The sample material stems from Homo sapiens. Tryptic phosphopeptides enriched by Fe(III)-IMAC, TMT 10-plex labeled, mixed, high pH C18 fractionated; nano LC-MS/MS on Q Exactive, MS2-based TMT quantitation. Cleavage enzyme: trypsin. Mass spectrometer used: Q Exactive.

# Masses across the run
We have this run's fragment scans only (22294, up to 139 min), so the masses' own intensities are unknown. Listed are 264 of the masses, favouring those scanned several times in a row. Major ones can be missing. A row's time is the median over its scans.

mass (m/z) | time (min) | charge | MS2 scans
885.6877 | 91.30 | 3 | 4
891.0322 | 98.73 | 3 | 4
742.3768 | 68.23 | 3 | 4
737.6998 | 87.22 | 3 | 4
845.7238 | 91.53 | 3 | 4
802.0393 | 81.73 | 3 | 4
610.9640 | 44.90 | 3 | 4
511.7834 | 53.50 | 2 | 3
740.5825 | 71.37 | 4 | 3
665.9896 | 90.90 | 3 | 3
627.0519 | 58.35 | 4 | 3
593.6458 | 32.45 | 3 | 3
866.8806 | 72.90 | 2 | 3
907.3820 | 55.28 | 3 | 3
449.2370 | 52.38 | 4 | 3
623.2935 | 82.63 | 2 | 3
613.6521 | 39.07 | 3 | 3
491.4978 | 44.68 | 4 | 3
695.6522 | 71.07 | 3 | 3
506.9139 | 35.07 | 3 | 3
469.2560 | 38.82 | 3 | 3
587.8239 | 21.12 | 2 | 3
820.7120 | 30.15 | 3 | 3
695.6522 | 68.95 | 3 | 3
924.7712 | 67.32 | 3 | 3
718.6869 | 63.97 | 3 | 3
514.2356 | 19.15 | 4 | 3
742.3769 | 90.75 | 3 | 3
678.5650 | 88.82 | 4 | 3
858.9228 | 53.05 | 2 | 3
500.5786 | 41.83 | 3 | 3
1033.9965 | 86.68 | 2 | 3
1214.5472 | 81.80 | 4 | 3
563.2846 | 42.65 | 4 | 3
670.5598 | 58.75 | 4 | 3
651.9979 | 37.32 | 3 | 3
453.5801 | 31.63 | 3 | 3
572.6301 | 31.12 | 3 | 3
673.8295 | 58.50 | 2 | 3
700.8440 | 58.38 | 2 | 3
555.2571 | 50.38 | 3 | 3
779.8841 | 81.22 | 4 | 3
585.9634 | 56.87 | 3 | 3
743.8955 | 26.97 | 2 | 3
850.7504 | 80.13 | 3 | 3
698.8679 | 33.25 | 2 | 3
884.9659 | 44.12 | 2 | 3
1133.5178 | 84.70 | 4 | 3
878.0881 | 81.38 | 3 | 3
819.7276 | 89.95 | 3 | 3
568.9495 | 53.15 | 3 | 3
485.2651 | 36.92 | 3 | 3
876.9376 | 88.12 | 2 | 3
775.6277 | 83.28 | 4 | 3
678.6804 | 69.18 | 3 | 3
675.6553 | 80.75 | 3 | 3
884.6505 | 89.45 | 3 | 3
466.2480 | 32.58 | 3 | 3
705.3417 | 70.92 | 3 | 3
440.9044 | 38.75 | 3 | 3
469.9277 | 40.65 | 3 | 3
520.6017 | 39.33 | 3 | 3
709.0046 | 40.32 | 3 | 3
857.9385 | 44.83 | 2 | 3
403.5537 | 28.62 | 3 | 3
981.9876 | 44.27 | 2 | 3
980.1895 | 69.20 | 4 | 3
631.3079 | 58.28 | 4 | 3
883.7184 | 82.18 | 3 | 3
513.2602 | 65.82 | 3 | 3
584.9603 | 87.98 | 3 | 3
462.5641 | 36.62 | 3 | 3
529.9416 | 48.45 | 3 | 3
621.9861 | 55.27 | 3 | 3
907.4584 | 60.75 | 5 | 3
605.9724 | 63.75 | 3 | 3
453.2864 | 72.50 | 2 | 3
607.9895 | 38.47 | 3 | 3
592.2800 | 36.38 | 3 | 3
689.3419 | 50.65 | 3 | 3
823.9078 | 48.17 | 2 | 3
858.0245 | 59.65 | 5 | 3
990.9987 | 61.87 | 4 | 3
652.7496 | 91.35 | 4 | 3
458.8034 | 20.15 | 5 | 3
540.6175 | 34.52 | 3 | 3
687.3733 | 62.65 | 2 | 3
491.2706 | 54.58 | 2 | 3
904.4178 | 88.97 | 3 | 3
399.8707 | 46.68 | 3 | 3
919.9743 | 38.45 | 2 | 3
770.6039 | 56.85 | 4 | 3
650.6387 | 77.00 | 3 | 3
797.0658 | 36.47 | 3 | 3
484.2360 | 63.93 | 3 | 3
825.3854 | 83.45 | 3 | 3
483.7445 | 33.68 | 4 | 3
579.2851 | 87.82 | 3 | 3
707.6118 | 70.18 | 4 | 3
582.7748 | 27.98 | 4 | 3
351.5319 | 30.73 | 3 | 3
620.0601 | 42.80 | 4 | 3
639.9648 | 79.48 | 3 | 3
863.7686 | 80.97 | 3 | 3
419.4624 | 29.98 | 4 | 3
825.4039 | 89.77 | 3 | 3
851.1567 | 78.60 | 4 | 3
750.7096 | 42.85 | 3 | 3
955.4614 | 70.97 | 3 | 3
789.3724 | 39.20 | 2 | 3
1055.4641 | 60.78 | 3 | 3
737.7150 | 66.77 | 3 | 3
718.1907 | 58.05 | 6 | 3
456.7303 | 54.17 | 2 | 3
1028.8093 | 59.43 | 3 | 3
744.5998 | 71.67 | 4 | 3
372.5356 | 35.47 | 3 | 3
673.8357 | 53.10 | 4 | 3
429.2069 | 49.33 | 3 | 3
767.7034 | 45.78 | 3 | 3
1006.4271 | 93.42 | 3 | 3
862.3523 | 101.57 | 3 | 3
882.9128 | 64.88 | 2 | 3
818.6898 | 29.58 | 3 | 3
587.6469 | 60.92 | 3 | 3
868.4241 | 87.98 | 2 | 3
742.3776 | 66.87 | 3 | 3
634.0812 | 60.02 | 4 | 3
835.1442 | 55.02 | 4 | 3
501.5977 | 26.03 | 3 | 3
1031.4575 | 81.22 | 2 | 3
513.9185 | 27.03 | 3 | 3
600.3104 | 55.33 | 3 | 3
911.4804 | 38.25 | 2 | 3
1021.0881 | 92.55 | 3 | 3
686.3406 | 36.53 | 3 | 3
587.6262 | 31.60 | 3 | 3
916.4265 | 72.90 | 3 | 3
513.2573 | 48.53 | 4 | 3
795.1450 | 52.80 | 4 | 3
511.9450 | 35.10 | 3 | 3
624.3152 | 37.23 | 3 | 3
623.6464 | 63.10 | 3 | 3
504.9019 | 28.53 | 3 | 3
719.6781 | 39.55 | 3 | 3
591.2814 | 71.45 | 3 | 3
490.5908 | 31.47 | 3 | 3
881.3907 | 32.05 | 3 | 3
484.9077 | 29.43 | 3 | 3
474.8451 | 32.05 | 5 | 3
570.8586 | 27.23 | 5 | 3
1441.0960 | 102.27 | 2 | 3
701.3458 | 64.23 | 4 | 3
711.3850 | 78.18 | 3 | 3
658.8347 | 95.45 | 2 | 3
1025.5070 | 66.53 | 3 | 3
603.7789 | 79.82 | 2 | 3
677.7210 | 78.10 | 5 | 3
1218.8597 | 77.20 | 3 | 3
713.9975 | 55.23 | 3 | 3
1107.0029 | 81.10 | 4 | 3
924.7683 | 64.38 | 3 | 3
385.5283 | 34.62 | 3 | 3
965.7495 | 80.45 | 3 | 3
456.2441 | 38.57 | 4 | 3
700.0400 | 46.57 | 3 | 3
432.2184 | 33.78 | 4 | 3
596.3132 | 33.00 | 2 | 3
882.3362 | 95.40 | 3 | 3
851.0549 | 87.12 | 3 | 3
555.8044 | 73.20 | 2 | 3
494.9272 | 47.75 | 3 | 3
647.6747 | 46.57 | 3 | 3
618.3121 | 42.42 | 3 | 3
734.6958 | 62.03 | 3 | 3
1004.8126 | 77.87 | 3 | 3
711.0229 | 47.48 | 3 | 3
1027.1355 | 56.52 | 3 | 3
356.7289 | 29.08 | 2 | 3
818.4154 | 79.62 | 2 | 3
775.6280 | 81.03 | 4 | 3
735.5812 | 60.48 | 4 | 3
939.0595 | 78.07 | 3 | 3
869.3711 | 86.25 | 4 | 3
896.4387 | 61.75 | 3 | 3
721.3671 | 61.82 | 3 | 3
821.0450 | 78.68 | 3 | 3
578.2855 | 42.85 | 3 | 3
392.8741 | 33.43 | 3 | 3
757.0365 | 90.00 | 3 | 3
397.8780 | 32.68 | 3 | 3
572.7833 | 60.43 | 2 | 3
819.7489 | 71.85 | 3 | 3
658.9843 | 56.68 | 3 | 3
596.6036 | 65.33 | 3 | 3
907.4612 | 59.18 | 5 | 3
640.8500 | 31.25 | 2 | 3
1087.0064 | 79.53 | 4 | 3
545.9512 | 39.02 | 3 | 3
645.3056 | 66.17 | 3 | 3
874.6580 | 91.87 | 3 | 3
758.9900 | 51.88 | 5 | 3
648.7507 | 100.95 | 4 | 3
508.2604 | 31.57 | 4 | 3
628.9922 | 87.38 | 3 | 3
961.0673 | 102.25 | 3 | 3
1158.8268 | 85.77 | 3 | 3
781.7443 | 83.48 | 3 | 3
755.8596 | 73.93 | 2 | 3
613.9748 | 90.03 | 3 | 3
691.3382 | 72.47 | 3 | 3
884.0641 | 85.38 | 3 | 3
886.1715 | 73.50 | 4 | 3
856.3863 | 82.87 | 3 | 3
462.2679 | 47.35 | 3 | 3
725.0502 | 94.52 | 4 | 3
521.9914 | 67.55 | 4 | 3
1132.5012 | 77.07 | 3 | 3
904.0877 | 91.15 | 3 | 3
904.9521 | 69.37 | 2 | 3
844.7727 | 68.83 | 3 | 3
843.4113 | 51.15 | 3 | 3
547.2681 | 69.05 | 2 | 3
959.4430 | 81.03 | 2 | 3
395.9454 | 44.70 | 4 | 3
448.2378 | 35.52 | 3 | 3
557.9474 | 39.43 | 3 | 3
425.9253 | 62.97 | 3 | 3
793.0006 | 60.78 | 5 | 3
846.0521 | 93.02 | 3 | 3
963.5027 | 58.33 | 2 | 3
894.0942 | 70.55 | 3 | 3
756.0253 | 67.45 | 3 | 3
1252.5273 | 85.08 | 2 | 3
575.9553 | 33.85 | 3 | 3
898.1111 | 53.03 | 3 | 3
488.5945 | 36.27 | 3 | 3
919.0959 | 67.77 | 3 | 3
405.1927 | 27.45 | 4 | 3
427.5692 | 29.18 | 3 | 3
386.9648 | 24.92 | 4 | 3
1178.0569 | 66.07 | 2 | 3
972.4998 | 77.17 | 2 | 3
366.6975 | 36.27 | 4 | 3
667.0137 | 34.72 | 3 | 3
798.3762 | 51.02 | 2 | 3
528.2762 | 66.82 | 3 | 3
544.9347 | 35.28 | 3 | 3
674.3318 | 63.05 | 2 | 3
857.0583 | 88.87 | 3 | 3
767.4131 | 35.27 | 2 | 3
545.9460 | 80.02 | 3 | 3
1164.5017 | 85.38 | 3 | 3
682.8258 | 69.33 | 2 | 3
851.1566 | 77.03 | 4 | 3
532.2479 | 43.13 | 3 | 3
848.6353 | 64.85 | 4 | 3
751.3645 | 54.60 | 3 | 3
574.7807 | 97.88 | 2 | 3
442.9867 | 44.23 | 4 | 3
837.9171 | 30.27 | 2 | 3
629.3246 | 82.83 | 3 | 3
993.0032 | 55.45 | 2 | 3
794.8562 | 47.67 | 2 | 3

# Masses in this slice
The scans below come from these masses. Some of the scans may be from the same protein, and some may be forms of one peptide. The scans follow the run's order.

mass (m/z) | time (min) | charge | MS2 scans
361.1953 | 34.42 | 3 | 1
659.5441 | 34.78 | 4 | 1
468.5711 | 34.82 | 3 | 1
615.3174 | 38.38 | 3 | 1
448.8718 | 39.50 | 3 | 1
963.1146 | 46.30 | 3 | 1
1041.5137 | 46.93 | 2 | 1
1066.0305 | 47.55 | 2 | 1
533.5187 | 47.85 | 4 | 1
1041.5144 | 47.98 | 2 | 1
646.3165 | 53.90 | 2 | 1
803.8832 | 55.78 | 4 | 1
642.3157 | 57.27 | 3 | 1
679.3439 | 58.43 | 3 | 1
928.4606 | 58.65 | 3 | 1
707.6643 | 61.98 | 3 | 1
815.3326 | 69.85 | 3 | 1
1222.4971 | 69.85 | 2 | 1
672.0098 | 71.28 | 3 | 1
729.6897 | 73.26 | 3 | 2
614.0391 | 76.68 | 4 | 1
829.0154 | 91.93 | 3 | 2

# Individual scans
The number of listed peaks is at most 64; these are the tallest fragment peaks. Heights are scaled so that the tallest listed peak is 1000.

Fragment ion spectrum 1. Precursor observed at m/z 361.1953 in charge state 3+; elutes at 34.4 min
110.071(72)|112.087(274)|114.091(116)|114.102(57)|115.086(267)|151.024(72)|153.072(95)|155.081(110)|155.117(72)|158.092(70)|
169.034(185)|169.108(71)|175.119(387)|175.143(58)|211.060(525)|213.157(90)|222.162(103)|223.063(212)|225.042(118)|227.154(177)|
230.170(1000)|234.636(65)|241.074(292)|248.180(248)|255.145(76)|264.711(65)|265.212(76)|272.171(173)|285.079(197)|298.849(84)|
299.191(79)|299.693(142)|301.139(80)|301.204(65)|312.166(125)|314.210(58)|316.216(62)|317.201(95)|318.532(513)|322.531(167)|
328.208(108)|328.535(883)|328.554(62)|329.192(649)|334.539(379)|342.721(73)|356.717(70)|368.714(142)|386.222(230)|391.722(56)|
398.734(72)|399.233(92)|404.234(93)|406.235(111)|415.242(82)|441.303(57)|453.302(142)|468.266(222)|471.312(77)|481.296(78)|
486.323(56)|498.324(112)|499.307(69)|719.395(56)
Peptide call: (tmt)-SS(ph)LRGPR
Confidence in the match: 90%
Close rivals: (tmt)-S(ph)SLRGPR (confidence 5%)
Peak annotations (best match): 112.087 immonium R-17; 158.092 y1-17; 175.119 y1; 230.170 tag ion; 234.636 y4-17(2+); 255.145 y2-17; 272.171 y2; 299.693 y5(2+); 312.166 y3-17; 317.201 b1; 328.208 b4-98(2+); 328.535 parent-98(3+); 329.192 y3; 356.717 b5-98(2+); 386.222 b2-98; 468.266 y4-17; 499.307 b3-98

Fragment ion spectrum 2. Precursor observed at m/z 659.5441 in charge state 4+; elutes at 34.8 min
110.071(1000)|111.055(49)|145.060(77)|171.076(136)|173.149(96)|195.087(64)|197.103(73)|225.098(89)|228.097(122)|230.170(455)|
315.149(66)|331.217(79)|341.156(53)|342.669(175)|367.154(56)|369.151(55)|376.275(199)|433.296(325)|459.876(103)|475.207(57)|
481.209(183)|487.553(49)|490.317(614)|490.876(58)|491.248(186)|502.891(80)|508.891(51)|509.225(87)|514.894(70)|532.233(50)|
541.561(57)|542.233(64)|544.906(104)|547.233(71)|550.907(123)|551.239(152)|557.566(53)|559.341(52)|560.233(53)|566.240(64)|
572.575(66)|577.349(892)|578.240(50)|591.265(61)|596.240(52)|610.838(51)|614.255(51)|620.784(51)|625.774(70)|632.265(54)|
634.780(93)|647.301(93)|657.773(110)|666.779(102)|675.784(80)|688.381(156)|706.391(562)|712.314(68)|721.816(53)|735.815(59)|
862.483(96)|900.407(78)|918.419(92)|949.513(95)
Peptide call: (tmt)-TC(cam)S(ph)SM(ox)TSHGSSHTSGVESGGK(tmt)
Confidence in the match: 35%
Close rivals: (tmt)-TC(cam)SS(ph)M(ox)TSHGSSHTSGVESGGK(tmt) (confidence 35%); (tmt)-TC(cam)SSM(ox)TS(ph)HGSSHTSGVESGGK(tmt) (confidence 10%); (tmt)-TC(cam)SSM(ox)T(ph)SHGSSHTSGVESGGK(tmt) (confidence 10%)
Peak annotations (best match): 110.071 immonium H; 145.060 GS internal; 195.087 HG internal; 197.103 SH-28 internal; 225.098 SH internal; 230.170 tag ion; 331.217 b1; 369.151 SHGS internal; 376.275 y1; 433.296 y2; 490.317 y3; 491.248 b2; 559.341 y4-18; 577.349 y4; 632.265 b10-98(2+); 647.301 b4-98; 675.784 b11-98(2+); 688.381 y5-18; 706.391 y5; 862.483 y7; 949.513 y8

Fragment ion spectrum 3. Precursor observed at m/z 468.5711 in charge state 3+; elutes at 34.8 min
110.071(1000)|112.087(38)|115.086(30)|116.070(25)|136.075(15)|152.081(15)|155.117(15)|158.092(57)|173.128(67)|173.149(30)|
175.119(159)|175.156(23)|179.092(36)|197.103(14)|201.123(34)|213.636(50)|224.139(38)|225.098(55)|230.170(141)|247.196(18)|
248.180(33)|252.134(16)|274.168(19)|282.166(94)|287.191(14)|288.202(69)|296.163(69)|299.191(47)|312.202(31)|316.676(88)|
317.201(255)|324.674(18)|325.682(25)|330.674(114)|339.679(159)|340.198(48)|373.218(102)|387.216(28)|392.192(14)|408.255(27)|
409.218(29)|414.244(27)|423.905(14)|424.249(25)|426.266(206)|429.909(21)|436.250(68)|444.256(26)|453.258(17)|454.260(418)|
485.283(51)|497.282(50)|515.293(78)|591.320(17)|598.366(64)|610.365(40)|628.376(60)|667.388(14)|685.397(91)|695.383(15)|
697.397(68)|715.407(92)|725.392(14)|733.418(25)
Peptide call: (tmt)-SHHSLASS(ph)LR
Confidence in the match: 50%
Close rivals: (tmt)-SHHSLAS(ph)SLR (confidence 45%)
Peak annotations (best match): 110.071 immonium H; 112.087 immonium R-17; 158.092 y1-17; 173.128 SL-28 internal; 175.119 y1; 197.103 HS-28 internal; 201.123 SL internal; 225.098 HS internal; 230.170 tag ion; 288.202 y2; 296.163 b3(2+); 317.201 b1; 330.674 b4-18(2+); 339.679 b4(2+); 387.216 b5-18(2+); 409.218 HSLA internal; 426.266 a2; 436.250 b2-18; 444.256 y4-98; 454.260 b2; 515.293 y5-98; 591.320 b3; 628.376 y6-98; 715.407 y7-98

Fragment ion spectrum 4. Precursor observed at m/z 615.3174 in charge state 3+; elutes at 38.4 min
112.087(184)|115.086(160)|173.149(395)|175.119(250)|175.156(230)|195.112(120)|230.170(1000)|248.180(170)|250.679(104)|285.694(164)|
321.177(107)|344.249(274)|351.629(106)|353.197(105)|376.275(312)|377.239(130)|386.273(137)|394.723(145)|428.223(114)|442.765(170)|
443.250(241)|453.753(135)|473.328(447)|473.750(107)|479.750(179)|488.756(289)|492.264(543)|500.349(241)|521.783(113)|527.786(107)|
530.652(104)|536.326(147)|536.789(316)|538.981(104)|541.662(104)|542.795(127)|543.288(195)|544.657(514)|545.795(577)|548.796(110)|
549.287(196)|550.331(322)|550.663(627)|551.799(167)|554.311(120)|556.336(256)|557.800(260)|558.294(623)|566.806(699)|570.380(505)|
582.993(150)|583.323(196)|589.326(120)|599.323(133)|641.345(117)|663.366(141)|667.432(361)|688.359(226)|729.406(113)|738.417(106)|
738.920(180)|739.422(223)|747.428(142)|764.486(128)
Peptide call: (tmt)-LVGAT(ph)ATSS(ph)PPPK(tmt)
Confidence in the match: 35%
Close rivals: (tmt)-LVGAT(ph)AT(ph)SSPPPK(tmt) (confidence 15%); (tmt)-LVGATAT(ph)SS(ph)PPPK(tmt) (confidence 15%); (tmt)-LVGAT(ph)ATS(ph)SPPPK(tmt) (confidence 10%); anything else (confidence 25%)
Peak annotations (best match): 230.170 tag ion; 285.694 y3(2+); 376.275 y1; 473.328 y2; 570.380 b4; 667.432 y4

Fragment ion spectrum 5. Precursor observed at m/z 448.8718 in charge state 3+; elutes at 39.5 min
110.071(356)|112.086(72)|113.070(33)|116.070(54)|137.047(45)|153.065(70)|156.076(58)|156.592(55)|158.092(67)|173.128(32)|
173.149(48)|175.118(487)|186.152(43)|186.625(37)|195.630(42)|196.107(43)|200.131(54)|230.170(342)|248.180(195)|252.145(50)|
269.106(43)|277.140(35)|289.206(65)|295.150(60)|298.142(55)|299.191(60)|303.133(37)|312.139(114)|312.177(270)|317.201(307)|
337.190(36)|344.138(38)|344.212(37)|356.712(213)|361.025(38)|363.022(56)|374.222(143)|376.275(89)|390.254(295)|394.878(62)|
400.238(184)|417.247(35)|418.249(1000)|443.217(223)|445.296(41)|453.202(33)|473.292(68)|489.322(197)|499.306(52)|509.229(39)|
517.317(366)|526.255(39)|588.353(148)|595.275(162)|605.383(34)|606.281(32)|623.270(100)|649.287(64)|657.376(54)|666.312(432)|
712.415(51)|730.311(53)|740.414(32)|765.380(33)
Peptide call: (tmt)-STVAS(ph)M(ox)MHR
Confidence in the match: 98%
Peak annotations: 110.071 immonium H; 112.086 immonium R-17; 156.592 y2(2+); 158.092 y1-17; 175.118 y1; 230.170 tag ion; 269.106 MH internal; 289.206 a1; 295.150 y2-17; 312.177 y2; 317.201 b1; 390.254 a2; 400.238 b2-18; 418.249 b2; 443.217 y3; 489.322 a3; 499.306 b3-18; 517.317 b3; 526.255 y4-64; 588.353 b4; 657.376 b5-98; 730.311 y6-98

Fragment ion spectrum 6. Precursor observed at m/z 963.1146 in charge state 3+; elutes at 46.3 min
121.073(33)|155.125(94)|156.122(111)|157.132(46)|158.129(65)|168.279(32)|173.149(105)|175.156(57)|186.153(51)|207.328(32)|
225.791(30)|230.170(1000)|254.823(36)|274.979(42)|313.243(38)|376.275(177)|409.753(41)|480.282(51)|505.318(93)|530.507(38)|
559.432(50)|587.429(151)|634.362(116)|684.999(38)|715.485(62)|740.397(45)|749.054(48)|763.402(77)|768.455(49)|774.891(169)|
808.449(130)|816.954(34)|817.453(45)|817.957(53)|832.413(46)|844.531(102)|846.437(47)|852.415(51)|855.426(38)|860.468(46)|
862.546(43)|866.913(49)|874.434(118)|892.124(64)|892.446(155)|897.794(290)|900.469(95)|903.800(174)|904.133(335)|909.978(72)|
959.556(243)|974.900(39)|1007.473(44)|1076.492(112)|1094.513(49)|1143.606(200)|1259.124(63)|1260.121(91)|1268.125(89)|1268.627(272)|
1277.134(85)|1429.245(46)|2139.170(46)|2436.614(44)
Peptide call: (tmt)-K(tmt)QEDS(ph)DK(tmt)DS(ph)DEEEEK(tmt)
Confidence in the match: 99%
Peak annotations: 230.170 tag ion; 376.275 y1; 480.282 b4(2+); 505.318 y2; 559.432 a1; 587.429 b1; 634.362 y3; 715.485 b2; 763.402 y4; 774.891 y9-98(2+); 808.449 b8-98(2+); 832.413 y10-98(2+); 844.531 b3; 874.434 y5-18; 892.446 y5; 959.556 b4; 1007.473 y6; 1076.492 y7-98; 1143.606 b6-98

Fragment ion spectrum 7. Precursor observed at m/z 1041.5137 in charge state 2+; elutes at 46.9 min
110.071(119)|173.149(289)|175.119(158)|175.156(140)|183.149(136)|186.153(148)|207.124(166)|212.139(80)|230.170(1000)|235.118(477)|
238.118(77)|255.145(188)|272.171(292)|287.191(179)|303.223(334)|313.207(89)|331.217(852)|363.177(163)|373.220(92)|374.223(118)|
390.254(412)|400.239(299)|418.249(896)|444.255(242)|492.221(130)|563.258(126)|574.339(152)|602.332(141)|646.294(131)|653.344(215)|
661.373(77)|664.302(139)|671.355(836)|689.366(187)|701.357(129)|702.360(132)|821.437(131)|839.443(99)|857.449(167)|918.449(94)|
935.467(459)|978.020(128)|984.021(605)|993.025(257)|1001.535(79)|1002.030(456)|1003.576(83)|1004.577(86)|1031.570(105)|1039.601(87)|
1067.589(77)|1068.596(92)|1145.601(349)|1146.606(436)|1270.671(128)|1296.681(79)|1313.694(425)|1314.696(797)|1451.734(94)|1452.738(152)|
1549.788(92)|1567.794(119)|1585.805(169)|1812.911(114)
Peptide call: (tmt)-TSPSS(ph)PAPLPHQEATPR
Confidence in the match: 98%
Peak annotations: 110.071 immonium H; 175.119 y1; 207.124 PH-28 internal; 230.170 tag ion; 235.118 PH internal; 255.145 y2-17; 272.171 y2; 303.223 a1; 331.217 b1; 363.177 PHQ internal; 373.220 y3; 390.254 a2; 400.239 b2-18; 418.249 b2; 444.255 y4; 492.221 PHQE internal; 563.258 PHQEA internal; 574.339 a4; 602.332 b4; 664.302 PHQEAT internal; 671.355 b5-98; 701.357 y6; 702.360 PLPHQE internal; 839.443 b7-98; 918.449 y8-17; 935.467 y8; 1145.601 y10; 1146.606 y10+i; 1313.694 y12

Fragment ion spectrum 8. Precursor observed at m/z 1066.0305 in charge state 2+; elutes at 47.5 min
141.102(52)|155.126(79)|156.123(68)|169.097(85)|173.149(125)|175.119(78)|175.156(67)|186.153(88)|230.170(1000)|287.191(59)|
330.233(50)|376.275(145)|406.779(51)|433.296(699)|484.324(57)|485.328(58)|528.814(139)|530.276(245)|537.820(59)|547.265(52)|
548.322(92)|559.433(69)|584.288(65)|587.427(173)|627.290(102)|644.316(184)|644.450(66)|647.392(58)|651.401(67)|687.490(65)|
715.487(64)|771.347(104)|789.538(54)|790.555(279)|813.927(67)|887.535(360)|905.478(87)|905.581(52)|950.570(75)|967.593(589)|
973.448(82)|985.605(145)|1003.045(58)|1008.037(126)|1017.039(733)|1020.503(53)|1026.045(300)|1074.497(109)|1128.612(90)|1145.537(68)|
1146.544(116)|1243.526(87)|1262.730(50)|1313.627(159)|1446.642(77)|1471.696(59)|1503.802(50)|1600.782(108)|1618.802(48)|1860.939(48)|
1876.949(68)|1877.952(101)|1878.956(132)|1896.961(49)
Peptide call: (tmt)-K(tmt)GAGDGS(ph)DEEVDGK(tmt)
Confidence in the match: 99%
Peak annotations: 230.170 tag ion; 376.275 y1; 433.296 y2; 548.322 y3; 559.433 a1; 587.427 b1; 644.450 b2; 647.392 y4; 687.490 a3; 715.487 b3; 887.535 b5; 905.478 y6; 1017.039 parent-98(2+); 1020.503 y7; 1128.612 b8-98; 1146.544 y9-98; 1446.642 y13-98; 1600.782 b12-98

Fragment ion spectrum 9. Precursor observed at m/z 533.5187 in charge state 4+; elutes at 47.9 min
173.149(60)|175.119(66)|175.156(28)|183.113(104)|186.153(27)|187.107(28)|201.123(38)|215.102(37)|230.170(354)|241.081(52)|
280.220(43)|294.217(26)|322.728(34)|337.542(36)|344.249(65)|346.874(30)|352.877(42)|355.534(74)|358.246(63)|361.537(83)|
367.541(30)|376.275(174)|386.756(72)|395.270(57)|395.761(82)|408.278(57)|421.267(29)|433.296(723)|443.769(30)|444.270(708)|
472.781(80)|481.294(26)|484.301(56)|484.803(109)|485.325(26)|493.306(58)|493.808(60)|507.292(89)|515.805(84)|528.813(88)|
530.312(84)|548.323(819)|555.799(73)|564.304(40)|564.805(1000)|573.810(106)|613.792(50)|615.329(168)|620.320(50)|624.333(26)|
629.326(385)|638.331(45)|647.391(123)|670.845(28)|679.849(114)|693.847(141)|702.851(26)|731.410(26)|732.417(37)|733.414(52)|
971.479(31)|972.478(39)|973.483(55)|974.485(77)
The same neutral mass as scan 8, in a different charge state and at about the same time. Shared peaks include scan 8's y1, y2, y3 and y4.
Peptide call: (tmt)-K(tmt)GAGDGS(ph)DEEVDGK(tmt)
Confidence in the match: 99%
Peak annotations: 187.107 VD-28 internal; 215.102 VD internal; 230.170 tag ion; 294.217 b1(2+); 322.728 b2(2+); 358.246 b3(2+); 376.275 y1; 386.756 b4(2+); 433.296 y2; 444.270 b5(2+); 472.781 b6(2+); 507.292 b7-98(2+); 530.312 y3-18; 548.323 y3; 564.805 b8-98(2+); 613.792 b8(2+); 629.326 b9-98(2+); 647.391 y4; 693.847 b10-98(2+)

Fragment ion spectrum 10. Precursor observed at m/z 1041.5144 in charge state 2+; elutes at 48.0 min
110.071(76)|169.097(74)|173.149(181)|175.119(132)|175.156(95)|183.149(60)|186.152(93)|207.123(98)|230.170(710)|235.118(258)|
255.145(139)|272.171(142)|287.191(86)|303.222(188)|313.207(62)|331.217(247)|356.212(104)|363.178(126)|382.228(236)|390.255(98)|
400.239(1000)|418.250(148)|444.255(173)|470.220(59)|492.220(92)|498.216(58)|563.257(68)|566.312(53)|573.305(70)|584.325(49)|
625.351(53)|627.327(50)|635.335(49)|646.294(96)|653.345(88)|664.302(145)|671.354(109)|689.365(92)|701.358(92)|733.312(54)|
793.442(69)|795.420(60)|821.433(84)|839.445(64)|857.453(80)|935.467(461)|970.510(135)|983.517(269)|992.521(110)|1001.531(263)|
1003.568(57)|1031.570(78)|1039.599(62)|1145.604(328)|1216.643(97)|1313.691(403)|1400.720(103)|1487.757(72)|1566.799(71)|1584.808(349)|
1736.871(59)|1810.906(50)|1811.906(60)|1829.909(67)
The same precursor as scan 7. A modification may sit on another residue here, which would move the fragments between the two sites. The peaks in common include that scan's b1, y1, y2, y4, y6, y8, y10 and y12.
Peptide call: (tmt)-TS(ph)PSSPAPLPHQEATPR
Confidence in the match: 98%
Peak annotations: 110.071 immonium H; 169.097 PA internal; 175.119 y1; 207.123 PH-28 internal; 230.170 tag ion; 235.118 PH internal; 255.145 y2-17; 272.171 y2; 303.222 a1; 331.217 b1; 363.178 PHQ internal; 400.239 b2-98; 444.255 y4; 470.220 a2; 492.220 PHQE internal; 498.216 b2; 563.257 PHQEA internal; 584.325 b4-98; 664.302 PHQEAT internal; 671.354 b5-98; 701.358 y6; 839.445 b7-98; 935.467 y8; 992.521 parent-98(2+); 1145.604 y10; 1216.643 y11; 1313.691 y12; 1400.720 y13; 1487.757 y14; 1566.799 y15-18; 1584.808 y15

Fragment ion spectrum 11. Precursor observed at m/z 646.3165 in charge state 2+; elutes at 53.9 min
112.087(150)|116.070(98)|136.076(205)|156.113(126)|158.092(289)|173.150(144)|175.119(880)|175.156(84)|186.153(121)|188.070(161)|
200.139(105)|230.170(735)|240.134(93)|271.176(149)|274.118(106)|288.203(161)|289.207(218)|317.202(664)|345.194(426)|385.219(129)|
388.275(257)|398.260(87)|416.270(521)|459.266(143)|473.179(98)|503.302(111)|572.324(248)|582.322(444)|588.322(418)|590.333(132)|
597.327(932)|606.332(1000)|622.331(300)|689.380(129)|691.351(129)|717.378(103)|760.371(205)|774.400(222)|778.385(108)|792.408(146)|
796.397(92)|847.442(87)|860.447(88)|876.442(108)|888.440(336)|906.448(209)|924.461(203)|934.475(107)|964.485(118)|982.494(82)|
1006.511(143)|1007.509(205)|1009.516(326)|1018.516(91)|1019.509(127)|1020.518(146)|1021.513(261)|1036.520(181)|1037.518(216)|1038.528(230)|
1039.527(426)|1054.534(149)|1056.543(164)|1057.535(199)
Peptide call: (tmt)-SVSS(ph)YGNIR
Confidence in the match: 99%
Peak annotations: 112.087 immonium R-17; 136.076 immonium Y; 158.092 y1-17; 175.119 y1; 230.170 tag ion; 271.176 y2-17; 288.203 y2; 289.207 a1; 317.202 b1; 385.219 y3-17; 388.275 a2; 398.260 b2-18; 416.270 b2; 459.266 y4; 503.302 b3; 572.324 b4-98; 597.327 parent-98(2+); 622.331 y5; 691.351 y6-98; 778.385 y7-98; 792.408 b6-98; 906.448 b7-98

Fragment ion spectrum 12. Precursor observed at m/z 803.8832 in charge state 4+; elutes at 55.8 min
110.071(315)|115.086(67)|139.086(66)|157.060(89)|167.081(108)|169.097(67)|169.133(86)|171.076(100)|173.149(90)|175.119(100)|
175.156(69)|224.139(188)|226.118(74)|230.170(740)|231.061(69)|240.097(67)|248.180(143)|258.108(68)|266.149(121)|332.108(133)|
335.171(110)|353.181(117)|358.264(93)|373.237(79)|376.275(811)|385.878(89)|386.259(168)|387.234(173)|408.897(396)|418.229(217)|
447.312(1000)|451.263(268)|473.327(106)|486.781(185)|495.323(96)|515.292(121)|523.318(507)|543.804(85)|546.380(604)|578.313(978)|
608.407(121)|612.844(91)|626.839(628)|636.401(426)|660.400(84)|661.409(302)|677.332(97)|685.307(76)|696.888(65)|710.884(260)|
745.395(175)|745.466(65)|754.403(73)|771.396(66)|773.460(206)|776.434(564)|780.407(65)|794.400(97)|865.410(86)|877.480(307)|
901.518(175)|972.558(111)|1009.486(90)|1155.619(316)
Peptide call: (tmt)-GVHIHQAGGS(ph)PPASS(ph)TSSSSLTNDVAK(tmt) as its M+2 isotope
Confidence in the match: 35%
Close rivals: (tmt)-GVHIHQAGGS(ph)PPAS(ph)STSSSSLTNDVAK(tmt) as its M+2 isotope (confidence 30%); (tmt)-GVHIHQAGGSPPAS(ph)ST(ph)SSSSLTN(deam)DVAK(tmt) as its M+1 isotope (confidence 10%); anything else (confidence 25%)
Peak annotations (best match): 110.071 immonium H; 169.097 PA internal; 230.170 tag ion; 266.149 PPA internal; 353.181 PPAS internal; 358.264 a2; 376.275 y1; 386.259 b2; 387.234 b5(2+); 447.312 y2; 451.263 b6(2+); 486.781 b7(2+); 495.323 a3; 515.292 b8(2+); 523.318 b3; 543.804 b9(2+); 546.380 y3; 578.313 b10-98(2+); 608.407 a4; 626.839 b11-98(2+); 636.401 b4; 661.409 y4; 710.884 b13-98(2+); 745.466 a5; 754.403 b14-98(2+); 773.460 b5; 901.518 b6; 972.558 b7; 1155.619 b10-98

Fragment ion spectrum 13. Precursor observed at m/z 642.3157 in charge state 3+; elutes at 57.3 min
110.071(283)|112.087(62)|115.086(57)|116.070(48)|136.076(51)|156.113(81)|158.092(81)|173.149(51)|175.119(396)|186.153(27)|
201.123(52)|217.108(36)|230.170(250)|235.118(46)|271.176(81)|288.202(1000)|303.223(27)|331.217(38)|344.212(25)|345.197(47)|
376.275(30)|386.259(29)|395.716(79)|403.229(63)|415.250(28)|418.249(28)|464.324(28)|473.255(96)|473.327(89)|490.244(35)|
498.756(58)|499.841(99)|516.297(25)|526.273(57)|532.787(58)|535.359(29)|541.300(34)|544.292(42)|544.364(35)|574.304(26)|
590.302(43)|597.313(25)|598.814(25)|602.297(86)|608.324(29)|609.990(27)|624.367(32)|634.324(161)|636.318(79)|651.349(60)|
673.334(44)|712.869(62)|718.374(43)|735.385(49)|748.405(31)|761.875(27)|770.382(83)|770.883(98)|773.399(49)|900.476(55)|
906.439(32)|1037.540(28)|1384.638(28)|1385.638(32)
Peptide call: (tmt)-TSTDRHS(ph)LSLDDIR
Confidence in the match: 99%
Peak annotations: 110.071 immonium H; 112.087 immonium R-17; 158.092 y1-17; 175.119 y1; 201.123 LS internal; 230.170 tag ion; 271.176 y2-17; 288.202 y2; 303.223 a1; 331.217 b1; 395.716 b5(2+); 403.229 y3; 418.249 b2; 498.756 b7-98(2+); 598.814 b9-98(2+); 634.324 b4; 636.318 parent-18(3+); 712.869 b11-98(2+); 718.374 y6; 770.382 b12-98(2+); 770.883 b12-98(2+)+i; 773.399 b5-17; 900.476 y8-98; 1037.540 y9-98

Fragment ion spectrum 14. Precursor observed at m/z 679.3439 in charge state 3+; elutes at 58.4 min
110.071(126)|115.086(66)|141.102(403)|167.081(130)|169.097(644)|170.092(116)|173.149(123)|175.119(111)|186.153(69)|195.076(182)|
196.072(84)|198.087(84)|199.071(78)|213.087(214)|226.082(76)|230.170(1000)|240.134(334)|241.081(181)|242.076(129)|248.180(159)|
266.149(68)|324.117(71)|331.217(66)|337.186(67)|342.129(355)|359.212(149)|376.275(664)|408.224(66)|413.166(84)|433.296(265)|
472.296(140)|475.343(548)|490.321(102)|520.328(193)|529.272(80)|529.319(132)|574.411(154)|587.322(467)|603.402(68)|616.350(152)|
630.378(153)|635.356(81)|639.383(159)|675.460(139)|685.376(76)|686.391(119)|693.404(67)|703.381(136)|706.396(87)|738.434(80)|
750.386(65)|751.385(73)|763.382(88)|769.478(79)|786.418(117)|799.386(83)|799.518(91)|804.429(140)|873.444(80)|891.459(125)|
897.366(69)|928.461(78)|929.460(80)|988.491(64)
Peptide call: (tmt)-EIGSSTSSS(ph)SETVVK(tmt)
Confidence in the match: 40%
Close rivals: (tmt)-EIGSSTSSSS(ph)ETVVK(tmt) (confidence 35%); (tmt)-EIGSSTSS(ph)SSETVVK(tmt) (confidence 20%)
Peak annotations (best match): 230.170 tag ion; 331.217 a1; 359.212 b1; 376.275 y1; 472.296 b2; 475.343 y2; 529.319 b3; 574.411 y3; 616.350 b4; 675.460 y4; 685.376 b5-18; 703.381 b5; 786.418 b6-18; 804.429 b6; 873.444 b7-18; 891.459 b7

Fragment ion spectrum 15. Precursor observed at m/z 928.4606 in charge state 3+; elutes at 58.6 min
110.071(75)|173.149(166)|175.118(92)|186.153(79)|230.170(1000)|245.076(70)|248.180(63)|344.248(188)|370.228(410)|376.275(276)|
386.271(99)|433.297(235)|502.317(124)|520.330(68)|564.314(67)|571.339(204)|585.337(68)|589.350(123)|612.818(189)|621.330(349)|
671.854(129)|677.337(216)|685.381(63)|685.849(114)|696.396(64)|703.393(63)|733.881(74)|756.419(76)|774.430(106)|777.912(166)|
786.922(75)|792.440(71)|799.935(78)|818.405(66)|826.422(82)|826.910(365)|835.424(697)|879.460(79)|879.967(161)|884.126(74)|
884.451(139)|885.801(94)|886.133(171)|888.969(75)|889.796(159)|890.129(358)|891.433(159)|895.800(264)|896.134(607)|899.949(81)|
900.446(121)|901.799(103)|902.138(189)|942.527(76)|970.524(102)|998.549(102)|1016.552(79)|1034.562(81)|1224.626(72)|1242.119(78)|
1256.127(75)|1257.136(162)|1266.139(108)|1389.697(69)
Peptide call: (tmt)-RQAQQERDELADEIANS(ph)SGK(tmt)
Confidence in the match: 70%
Close rivals: (tmt)-RQAQQERDELADEIANSS(ph)GK(tmt) (confidence 25%)
Peak annotations (best match): 230.170 tag ion; 245.076 DE internal; 376.275 y1; 386.271 b1; 433.297 y2; 502.317 y3-18; 520.330 y3; 589.350 y4-98; 612.818 b8-17(2+); 621.330 b8(2+); 677.337 b9-17(2+); 685.849 b9(2+); 696.396 b4-17; 703.393 y5-98; 733.881 b10-17(2+); 774.430 y6-98; 777.912 b11(2+); 826.422 b12-18(2+); 826.910 b12-17(2+); 835.424 b12(2+); 891.433 b13-17(2+); 895.800 parent-98(3+); 896.134 parent-98(3+)+i; 899.949 b13(2+); 900.446 b13(2+)+i; 942.527 a6; 970.524 b6; 1016.552 y8-98; 1224.626 b8-17

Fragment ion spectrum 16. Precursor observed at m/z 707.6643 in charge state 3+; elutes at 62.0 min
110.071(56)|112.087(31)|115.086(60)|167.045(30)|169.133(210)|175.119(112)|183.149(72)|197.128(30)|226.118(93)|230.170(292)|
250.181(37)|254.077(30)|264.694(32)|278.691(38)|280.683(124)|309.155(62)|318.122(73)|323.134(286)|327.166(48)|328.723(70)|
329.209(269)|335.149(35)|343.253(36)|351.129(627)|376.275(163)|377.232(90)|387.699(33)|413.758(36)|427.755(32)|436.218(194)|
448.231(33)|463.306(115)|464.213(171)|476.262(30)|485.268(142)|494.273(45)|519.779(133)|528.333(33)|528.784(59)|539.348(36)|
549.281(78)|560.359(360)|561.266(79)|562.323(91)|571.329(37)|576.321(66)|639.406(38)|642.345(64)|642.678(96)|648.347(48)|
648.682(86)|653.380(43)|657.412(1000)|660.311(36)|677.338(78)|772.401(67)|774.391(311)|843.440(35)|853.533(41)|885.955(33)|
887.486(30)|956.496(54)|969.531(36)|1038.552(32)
Peptide call: (tmt)-LRGQS(ph)TDS(ph)LPQTIC(cam)R
Confidence in the match: 90%
Close rivals: (tmt)-LRGQST(ph)DS(ph)LPQTIC(cam)R (confidence 10%)
Peak annotations (best match): 112.087 immonium R-17; 175.119 y1; 230.170 tag ion; 250.181 b2(2+); 278.691 b3(2+); 318.122 y2-17; 335.149 y2; 343.253 b1; 377.232 b5-98(2+); 387.699 y6(2+); 427.755 b6-98(2+); 448.231 y3; 485.268 b7-98(2+); 539.348 b3-17; 549.281 y4; 660.311 y5-17; 677.338 y5; 774.391 y6; 956.496 y8-98; 969.531 b7-98

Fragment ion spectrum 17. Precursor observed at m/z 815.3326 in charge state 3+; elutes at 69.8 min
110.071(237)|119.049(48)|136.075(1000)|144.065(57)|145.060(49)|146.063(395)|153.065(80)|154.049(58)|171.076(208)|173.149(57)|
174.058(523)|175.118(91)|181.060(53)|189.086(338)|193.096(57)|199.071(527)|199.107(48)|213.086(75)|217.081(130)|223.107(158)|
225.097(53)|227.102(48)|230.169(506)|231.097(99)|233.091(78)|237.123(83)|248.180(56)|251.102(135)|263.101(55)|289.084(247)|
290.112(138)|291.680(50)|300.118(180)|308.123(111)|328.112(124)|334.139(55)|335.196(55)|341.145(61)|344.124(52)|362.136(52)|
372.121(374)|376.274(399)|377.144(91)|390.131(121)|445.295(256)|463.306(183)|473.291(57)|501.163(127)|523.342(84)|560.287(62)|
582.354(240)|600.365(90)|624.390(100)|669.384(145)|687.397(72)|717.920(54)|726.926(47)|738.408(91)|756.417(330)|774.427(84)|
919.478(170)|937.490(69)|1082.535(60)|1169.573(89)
Peptide call: (ac)-MDTESTYSGYSYYSS(ph)HSK(tmt)
Confidence in the match: 45%
Close rivals: (ac)-MDTESTYSGYS(ph)YYSSHSK(tmt) (confidence 25%); (ac)-MDTESTYSGYSYYS(ph)SHSK(tmt) (confidence 10%); (ac)-MDTESTYSGYSYYSSHS(ph)K(tmt) (confidence 5%)
Peak annotations (best match): 110.071 immonium H; 136.075 immonium Y; 145.060 SG internal; 146.063 a1; 171.076 ST-18 internal; 174.058 b1; 189.086 ST internal; 199.071 DT-18 internal; 213.086 TE-18 internal; 217.081 DT internal; 223.107 YS-28 internal; 225.097 HS internal; 230.169 tag ion; 231.097 TE internal; 233.091 YS-18 internal; 251.102 YS internal; 289.084 b2; 290.112 YSG-18 internal; 291.680 y3-18(2+); 308.123 YSG internal; 335.196 y4-98(2+); 362.136 a3; 372.121 b3-18; 376.274 y1; 390.131 b3; 445.295 y2-18; 463.306 y2; 501.163 b4-18; 582.354 y3-18; 600.365 y3; 669.384 y4-98; 756.417 y5-98; 919.478 y6-98; 1082.535 y7-98; 1169.573 y8-98

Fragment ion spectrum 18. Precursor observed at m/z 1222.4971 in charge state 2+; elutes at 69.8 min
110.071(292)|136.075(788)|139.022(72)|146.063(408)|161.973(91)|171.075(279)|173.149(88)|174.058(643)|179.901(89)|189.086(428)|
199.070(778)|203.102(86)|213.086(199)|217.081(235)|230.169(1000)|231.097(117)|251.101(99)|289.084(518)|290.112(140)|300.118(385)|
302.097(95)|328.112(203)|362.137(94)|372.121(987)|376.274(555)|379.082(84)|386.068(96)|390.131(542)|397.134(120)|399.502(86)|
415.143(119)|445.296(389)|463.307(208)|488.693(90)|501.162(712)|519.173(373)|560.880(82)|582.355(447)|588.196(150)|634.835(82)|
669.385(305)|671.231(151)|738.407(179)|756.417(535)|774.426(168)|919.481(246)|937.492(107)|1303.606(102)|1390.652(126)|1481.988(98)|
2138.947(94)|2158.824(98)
Peptide call: (ac)-MDTESTYSGYSYYSSHS(ph)K(tmt)
Confidence in the match: 95%
Peak annotations: 110.071 immonium H; 136.075 immonium Y; 146.063 a1; 171.075 ST-18 internal; 174.058 b1; 189.086 ST internal; 199.070 DT-18 internal; 203.102 TE-28 internal; 213.086 TE-18 internal; 217.081 DT internal; 230.169 tag ion; 231.097 TE internal; 251.101 YS internal; 289.084 b2; 362.137 a3; 372.121 b3-18; 376.274 y1; 390.131 b3; 445.296 y2-98; 501.162 b4-18; 519.173 b4; 582.355 y3-98; 588.196 b5-18; 669.385 y4-98; 756.417 y5-98; 919.481 y6-98

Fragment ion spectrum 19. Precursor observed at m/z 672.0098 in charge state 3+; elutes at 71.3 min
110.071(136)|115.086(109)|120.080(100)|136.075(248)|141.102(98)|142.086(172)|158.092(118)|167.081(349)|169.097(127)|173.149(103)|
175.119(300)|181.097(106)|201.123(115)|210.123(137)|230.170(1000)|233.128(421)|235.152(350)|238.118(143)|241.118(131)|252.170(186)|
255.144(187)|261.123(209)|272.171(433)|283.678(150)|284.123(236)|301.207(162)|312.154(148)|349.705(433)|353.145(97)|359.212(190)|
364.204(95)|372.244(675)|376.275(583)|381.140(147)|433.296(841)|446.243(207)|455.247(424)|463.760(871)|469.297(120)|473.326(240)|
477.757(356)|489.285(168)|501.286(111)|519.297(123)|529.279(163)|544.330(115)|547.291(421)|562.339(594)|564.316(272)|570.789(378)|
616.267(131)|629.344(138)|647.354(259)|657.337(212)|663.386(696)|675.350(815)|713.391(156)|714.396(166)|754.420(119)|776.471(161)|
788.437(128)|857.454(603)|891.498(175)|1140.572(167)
Peptide call: (tmt)-ESTQLS(ph)PADLTEGK(tmt)
Confidence in the match: 99%
Peak annotations: 230.170 tag ion; 284.123 PAD internal; 359.212 b1; 376.275 y1; 433.296 y2; 446.243 b2; 519.297 a3; 529.279 b3-18; 544.330 y3-18; 547.291 b3; 562.339 y3; 647.354 a4; 657.337 b4-18; 663.386 y4; 675.350 b4; 776.471 y5; 788.437 b5; 857.454 b6-98; 891.498 y6; 1140.572 b9-98

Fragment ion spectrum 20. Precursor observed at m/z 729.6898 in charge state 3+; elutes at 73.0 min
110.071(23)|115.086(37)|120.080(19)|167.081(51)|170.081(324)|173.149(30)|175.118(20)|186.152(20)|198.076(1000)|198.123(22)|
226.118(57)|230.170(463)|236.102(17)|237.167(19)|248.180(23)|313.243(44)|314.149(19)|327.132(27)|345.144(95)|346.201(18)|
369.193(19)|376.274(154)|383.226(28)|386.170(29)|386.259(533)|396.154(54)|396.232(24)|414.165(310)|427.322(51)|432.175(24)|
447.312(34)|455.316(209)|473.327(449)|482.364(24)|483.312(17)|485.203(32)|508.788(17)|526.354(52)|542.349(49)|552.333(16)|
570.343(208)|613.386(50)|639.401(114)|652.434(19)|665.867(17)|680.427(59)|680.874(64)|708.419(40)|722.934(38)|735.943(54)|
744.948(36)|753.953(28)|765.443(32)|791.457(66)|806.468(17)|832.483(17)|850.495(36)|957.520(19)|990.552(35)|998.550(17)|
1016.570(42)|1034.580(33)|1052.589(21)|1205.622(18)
Peptide call: no peptide assigned

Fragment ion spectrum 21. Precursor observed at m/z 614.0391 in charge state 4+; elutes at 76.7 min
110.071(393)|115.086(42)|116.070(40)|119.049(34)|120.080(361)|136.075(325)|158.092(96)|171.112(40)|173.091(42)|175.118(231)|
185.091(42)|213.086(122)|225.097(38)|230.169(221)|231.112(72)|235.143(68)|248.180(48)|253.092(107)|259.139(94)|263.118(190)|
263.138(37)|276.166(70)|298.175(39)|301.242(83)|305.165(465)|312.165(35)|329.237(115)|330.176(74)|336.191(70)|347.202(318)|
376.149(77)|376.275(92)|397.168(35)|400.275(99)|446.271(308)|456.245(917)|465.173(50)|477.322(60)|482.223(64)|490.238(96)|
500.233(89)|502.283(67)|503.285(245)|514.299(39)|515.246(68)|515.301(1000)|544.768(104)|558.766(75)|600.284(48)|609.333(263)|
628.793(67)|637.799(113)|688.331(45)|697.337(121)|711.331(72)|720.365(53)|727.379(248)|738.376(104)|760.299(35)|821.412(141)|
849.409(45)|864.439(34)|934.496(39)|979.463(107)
Peptide call: (tmt)-VADPDHDHTGFLT(ph)EYVATR
Confidence in the match: 98%
Peak annotations: 110.071 immonium H; 120.080 immonium F; 136.075 immonium Y; 158.092 y1-17; 171.112 VA internal; 173.091 AT internal; 175.118 y1; 185.091 DP-28 internal; 213.086 DP internal; 225.097 DH-28 internal; 230.169 tag ion; 235.143 YV-28 internal; 253.092 DH internal; 259.139 y2-17; 263.138 YV internal; 276.166 y2; 301.242 a1; 329.237 b1; 330.176 y3-17; 347.202 y3; 400.275 b2; 446.271 y4; 465.173 DPDH internal; 490.238 b7(2+); 515.301 b3; 558.766 b8(2+); 600.284 b9-18(2+); 609.333 y5; 628.793 b10-18(2+); 637.799 b10(2+); 711.331 b11(2+); 720.365 y6-18; 727.379 b5; 738.376 y6; 821.412 y7-98; 864.439 b6; 934.496 y8-98; 979.463 b7

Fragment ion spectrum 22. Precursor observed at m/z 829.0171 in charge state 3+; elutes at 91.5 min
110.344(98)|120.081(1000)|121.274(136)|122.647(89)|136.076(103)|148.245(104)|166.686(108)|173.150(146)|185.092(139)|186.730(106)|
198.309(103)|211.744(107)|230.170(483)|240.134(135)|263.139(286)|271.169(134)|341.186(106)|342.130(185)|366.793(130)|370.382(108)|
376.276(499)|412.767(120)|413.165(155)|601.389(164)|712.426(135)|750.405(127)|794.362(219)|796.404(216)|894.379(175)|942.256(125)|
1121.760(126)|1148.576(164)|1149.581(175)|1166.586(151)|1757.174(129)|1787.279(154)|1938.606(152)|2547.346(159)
Peptide call: no confident match

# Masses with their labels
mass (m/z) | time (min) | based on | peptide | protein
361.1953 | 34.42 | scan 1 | (tmt)-SS(ph)LRGPR (site uncertain) | DVL3
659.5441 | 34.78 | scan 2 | (tmt)-TC(cam)S(ph)SM(ox)TSHGSSHTSGVESGGK(tmt) (site uncertain) | FRMD6
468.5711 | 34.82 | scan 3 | (tmt)-SHHSLASS(ph)LR (site uncertain) | DVL3
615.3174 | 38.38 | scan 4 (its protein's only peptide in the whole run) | (tmt)-LVGAT(ph)ATSS(ph)PPPK(tmt) (only a guess) | FYTTD1, if the peptide is right (rests on one peptide)
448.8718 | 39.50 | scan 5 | (tmt)-STVAS(ph)M(ox)MHR | CAMK2D (or a close relative)
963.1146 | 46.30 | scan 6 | (tmt)-K(tmt)QEDS(ph)DK(tmt)DS(ph)DEEEEK(tmt) | ARID4A
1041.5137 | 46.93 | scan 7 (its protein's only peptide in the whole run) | (tmt)-TSPSS(ph)PAPLPHQEATPR | SLC4A2 (rests on one peptide)
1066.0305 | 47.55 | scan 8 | (tmt)-K(tmt)GAGDGS(ph)DEEVDGK(tmt) | MYH9
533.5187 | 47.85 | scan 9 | (tmt)-K(tmt)GAGDGS(ph)DEEVDGK(tmt) | MYH9
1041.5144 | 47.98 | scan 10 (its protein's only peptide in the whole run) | (tmt)-TS(ph)PSSPAPLPHQEATPR | SLC4A2 (rests on one peptide)
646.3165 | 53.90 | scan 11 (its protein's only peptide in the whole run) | (tmt)-SVSS(ph)YGNIR | RPTOR (rests on one peptide)
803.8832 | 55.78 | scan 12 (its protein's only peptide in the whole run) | (tmt)-GVHIHQAGGS(ph)PPASS(ph)TSSSSLTNDVAK(tmt) as its M+2 isotope (only a guess) | RPTOR, if the peptide is right (rests on one peptide)
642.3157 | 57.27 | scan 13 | (tmt)-TSTDRHS(ph)LSLDDIR | FRMD6
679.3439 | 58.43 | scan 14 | (tmt)-EIGSSTSSS(ph)SETVVK(tmt) (site uncertain) | FRMD6
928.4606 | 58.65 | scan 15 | (tmt)-RQAQQERDELADEIANS(ph)SGK(tmt) (site uncertain) | MYH9
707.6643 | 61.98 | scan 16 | (tmt)-LRGQS(ph)TDS(ph)LPQTIC(cam)R (site uncertain) | FRMD6
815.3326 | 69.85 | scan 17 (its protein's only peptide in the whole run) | (ac)-MDTESTYSGYSYYSS(ph)HSK(tmt) (site uncertain) | VANGL1 (rests on one peptide)
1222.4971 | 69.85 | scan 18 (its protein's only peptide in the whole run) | (ac)-MDTESTYSGYSYYSSHS(ph)K(tmt) | VANGL1 (rests on one peptide)
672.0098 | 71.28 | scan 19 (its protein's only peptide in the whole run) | (tmt)-ESTQLS(ph)PADLTEGK(tmt) | NSUN2 (rests on one peptide)
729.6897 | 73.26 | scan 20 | unassigned | -
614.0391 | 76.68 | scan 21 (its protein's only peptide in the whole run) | (tmt)-VADPDHDHTGFLT(ph)EYVATR | MAPK1 (rests on one peptide)
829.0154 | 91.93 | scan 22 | unassigned | -

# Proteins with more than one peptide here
- Scans 1 and 3: 2 peptides of Segment polarity protein dishevelled homolog DVL-3 (DVL3, Q92997). These scans cover residues 611-617 and 636-645 of its 716 residues.
- Scans 2, 13, 14 and 16: 4 peptides of FERM domain-containing protein 6 (FRMD6, Q96NE9). These scans cover residues 423-443, 503-532 and 536-549 of its 622 residues.
- Scans 8, 9 and 15: 2 peptides of Myosin-9 (MYH9, P35579). These scans cover residues 1697-1716 and 1937-1950 of its 1960 residues.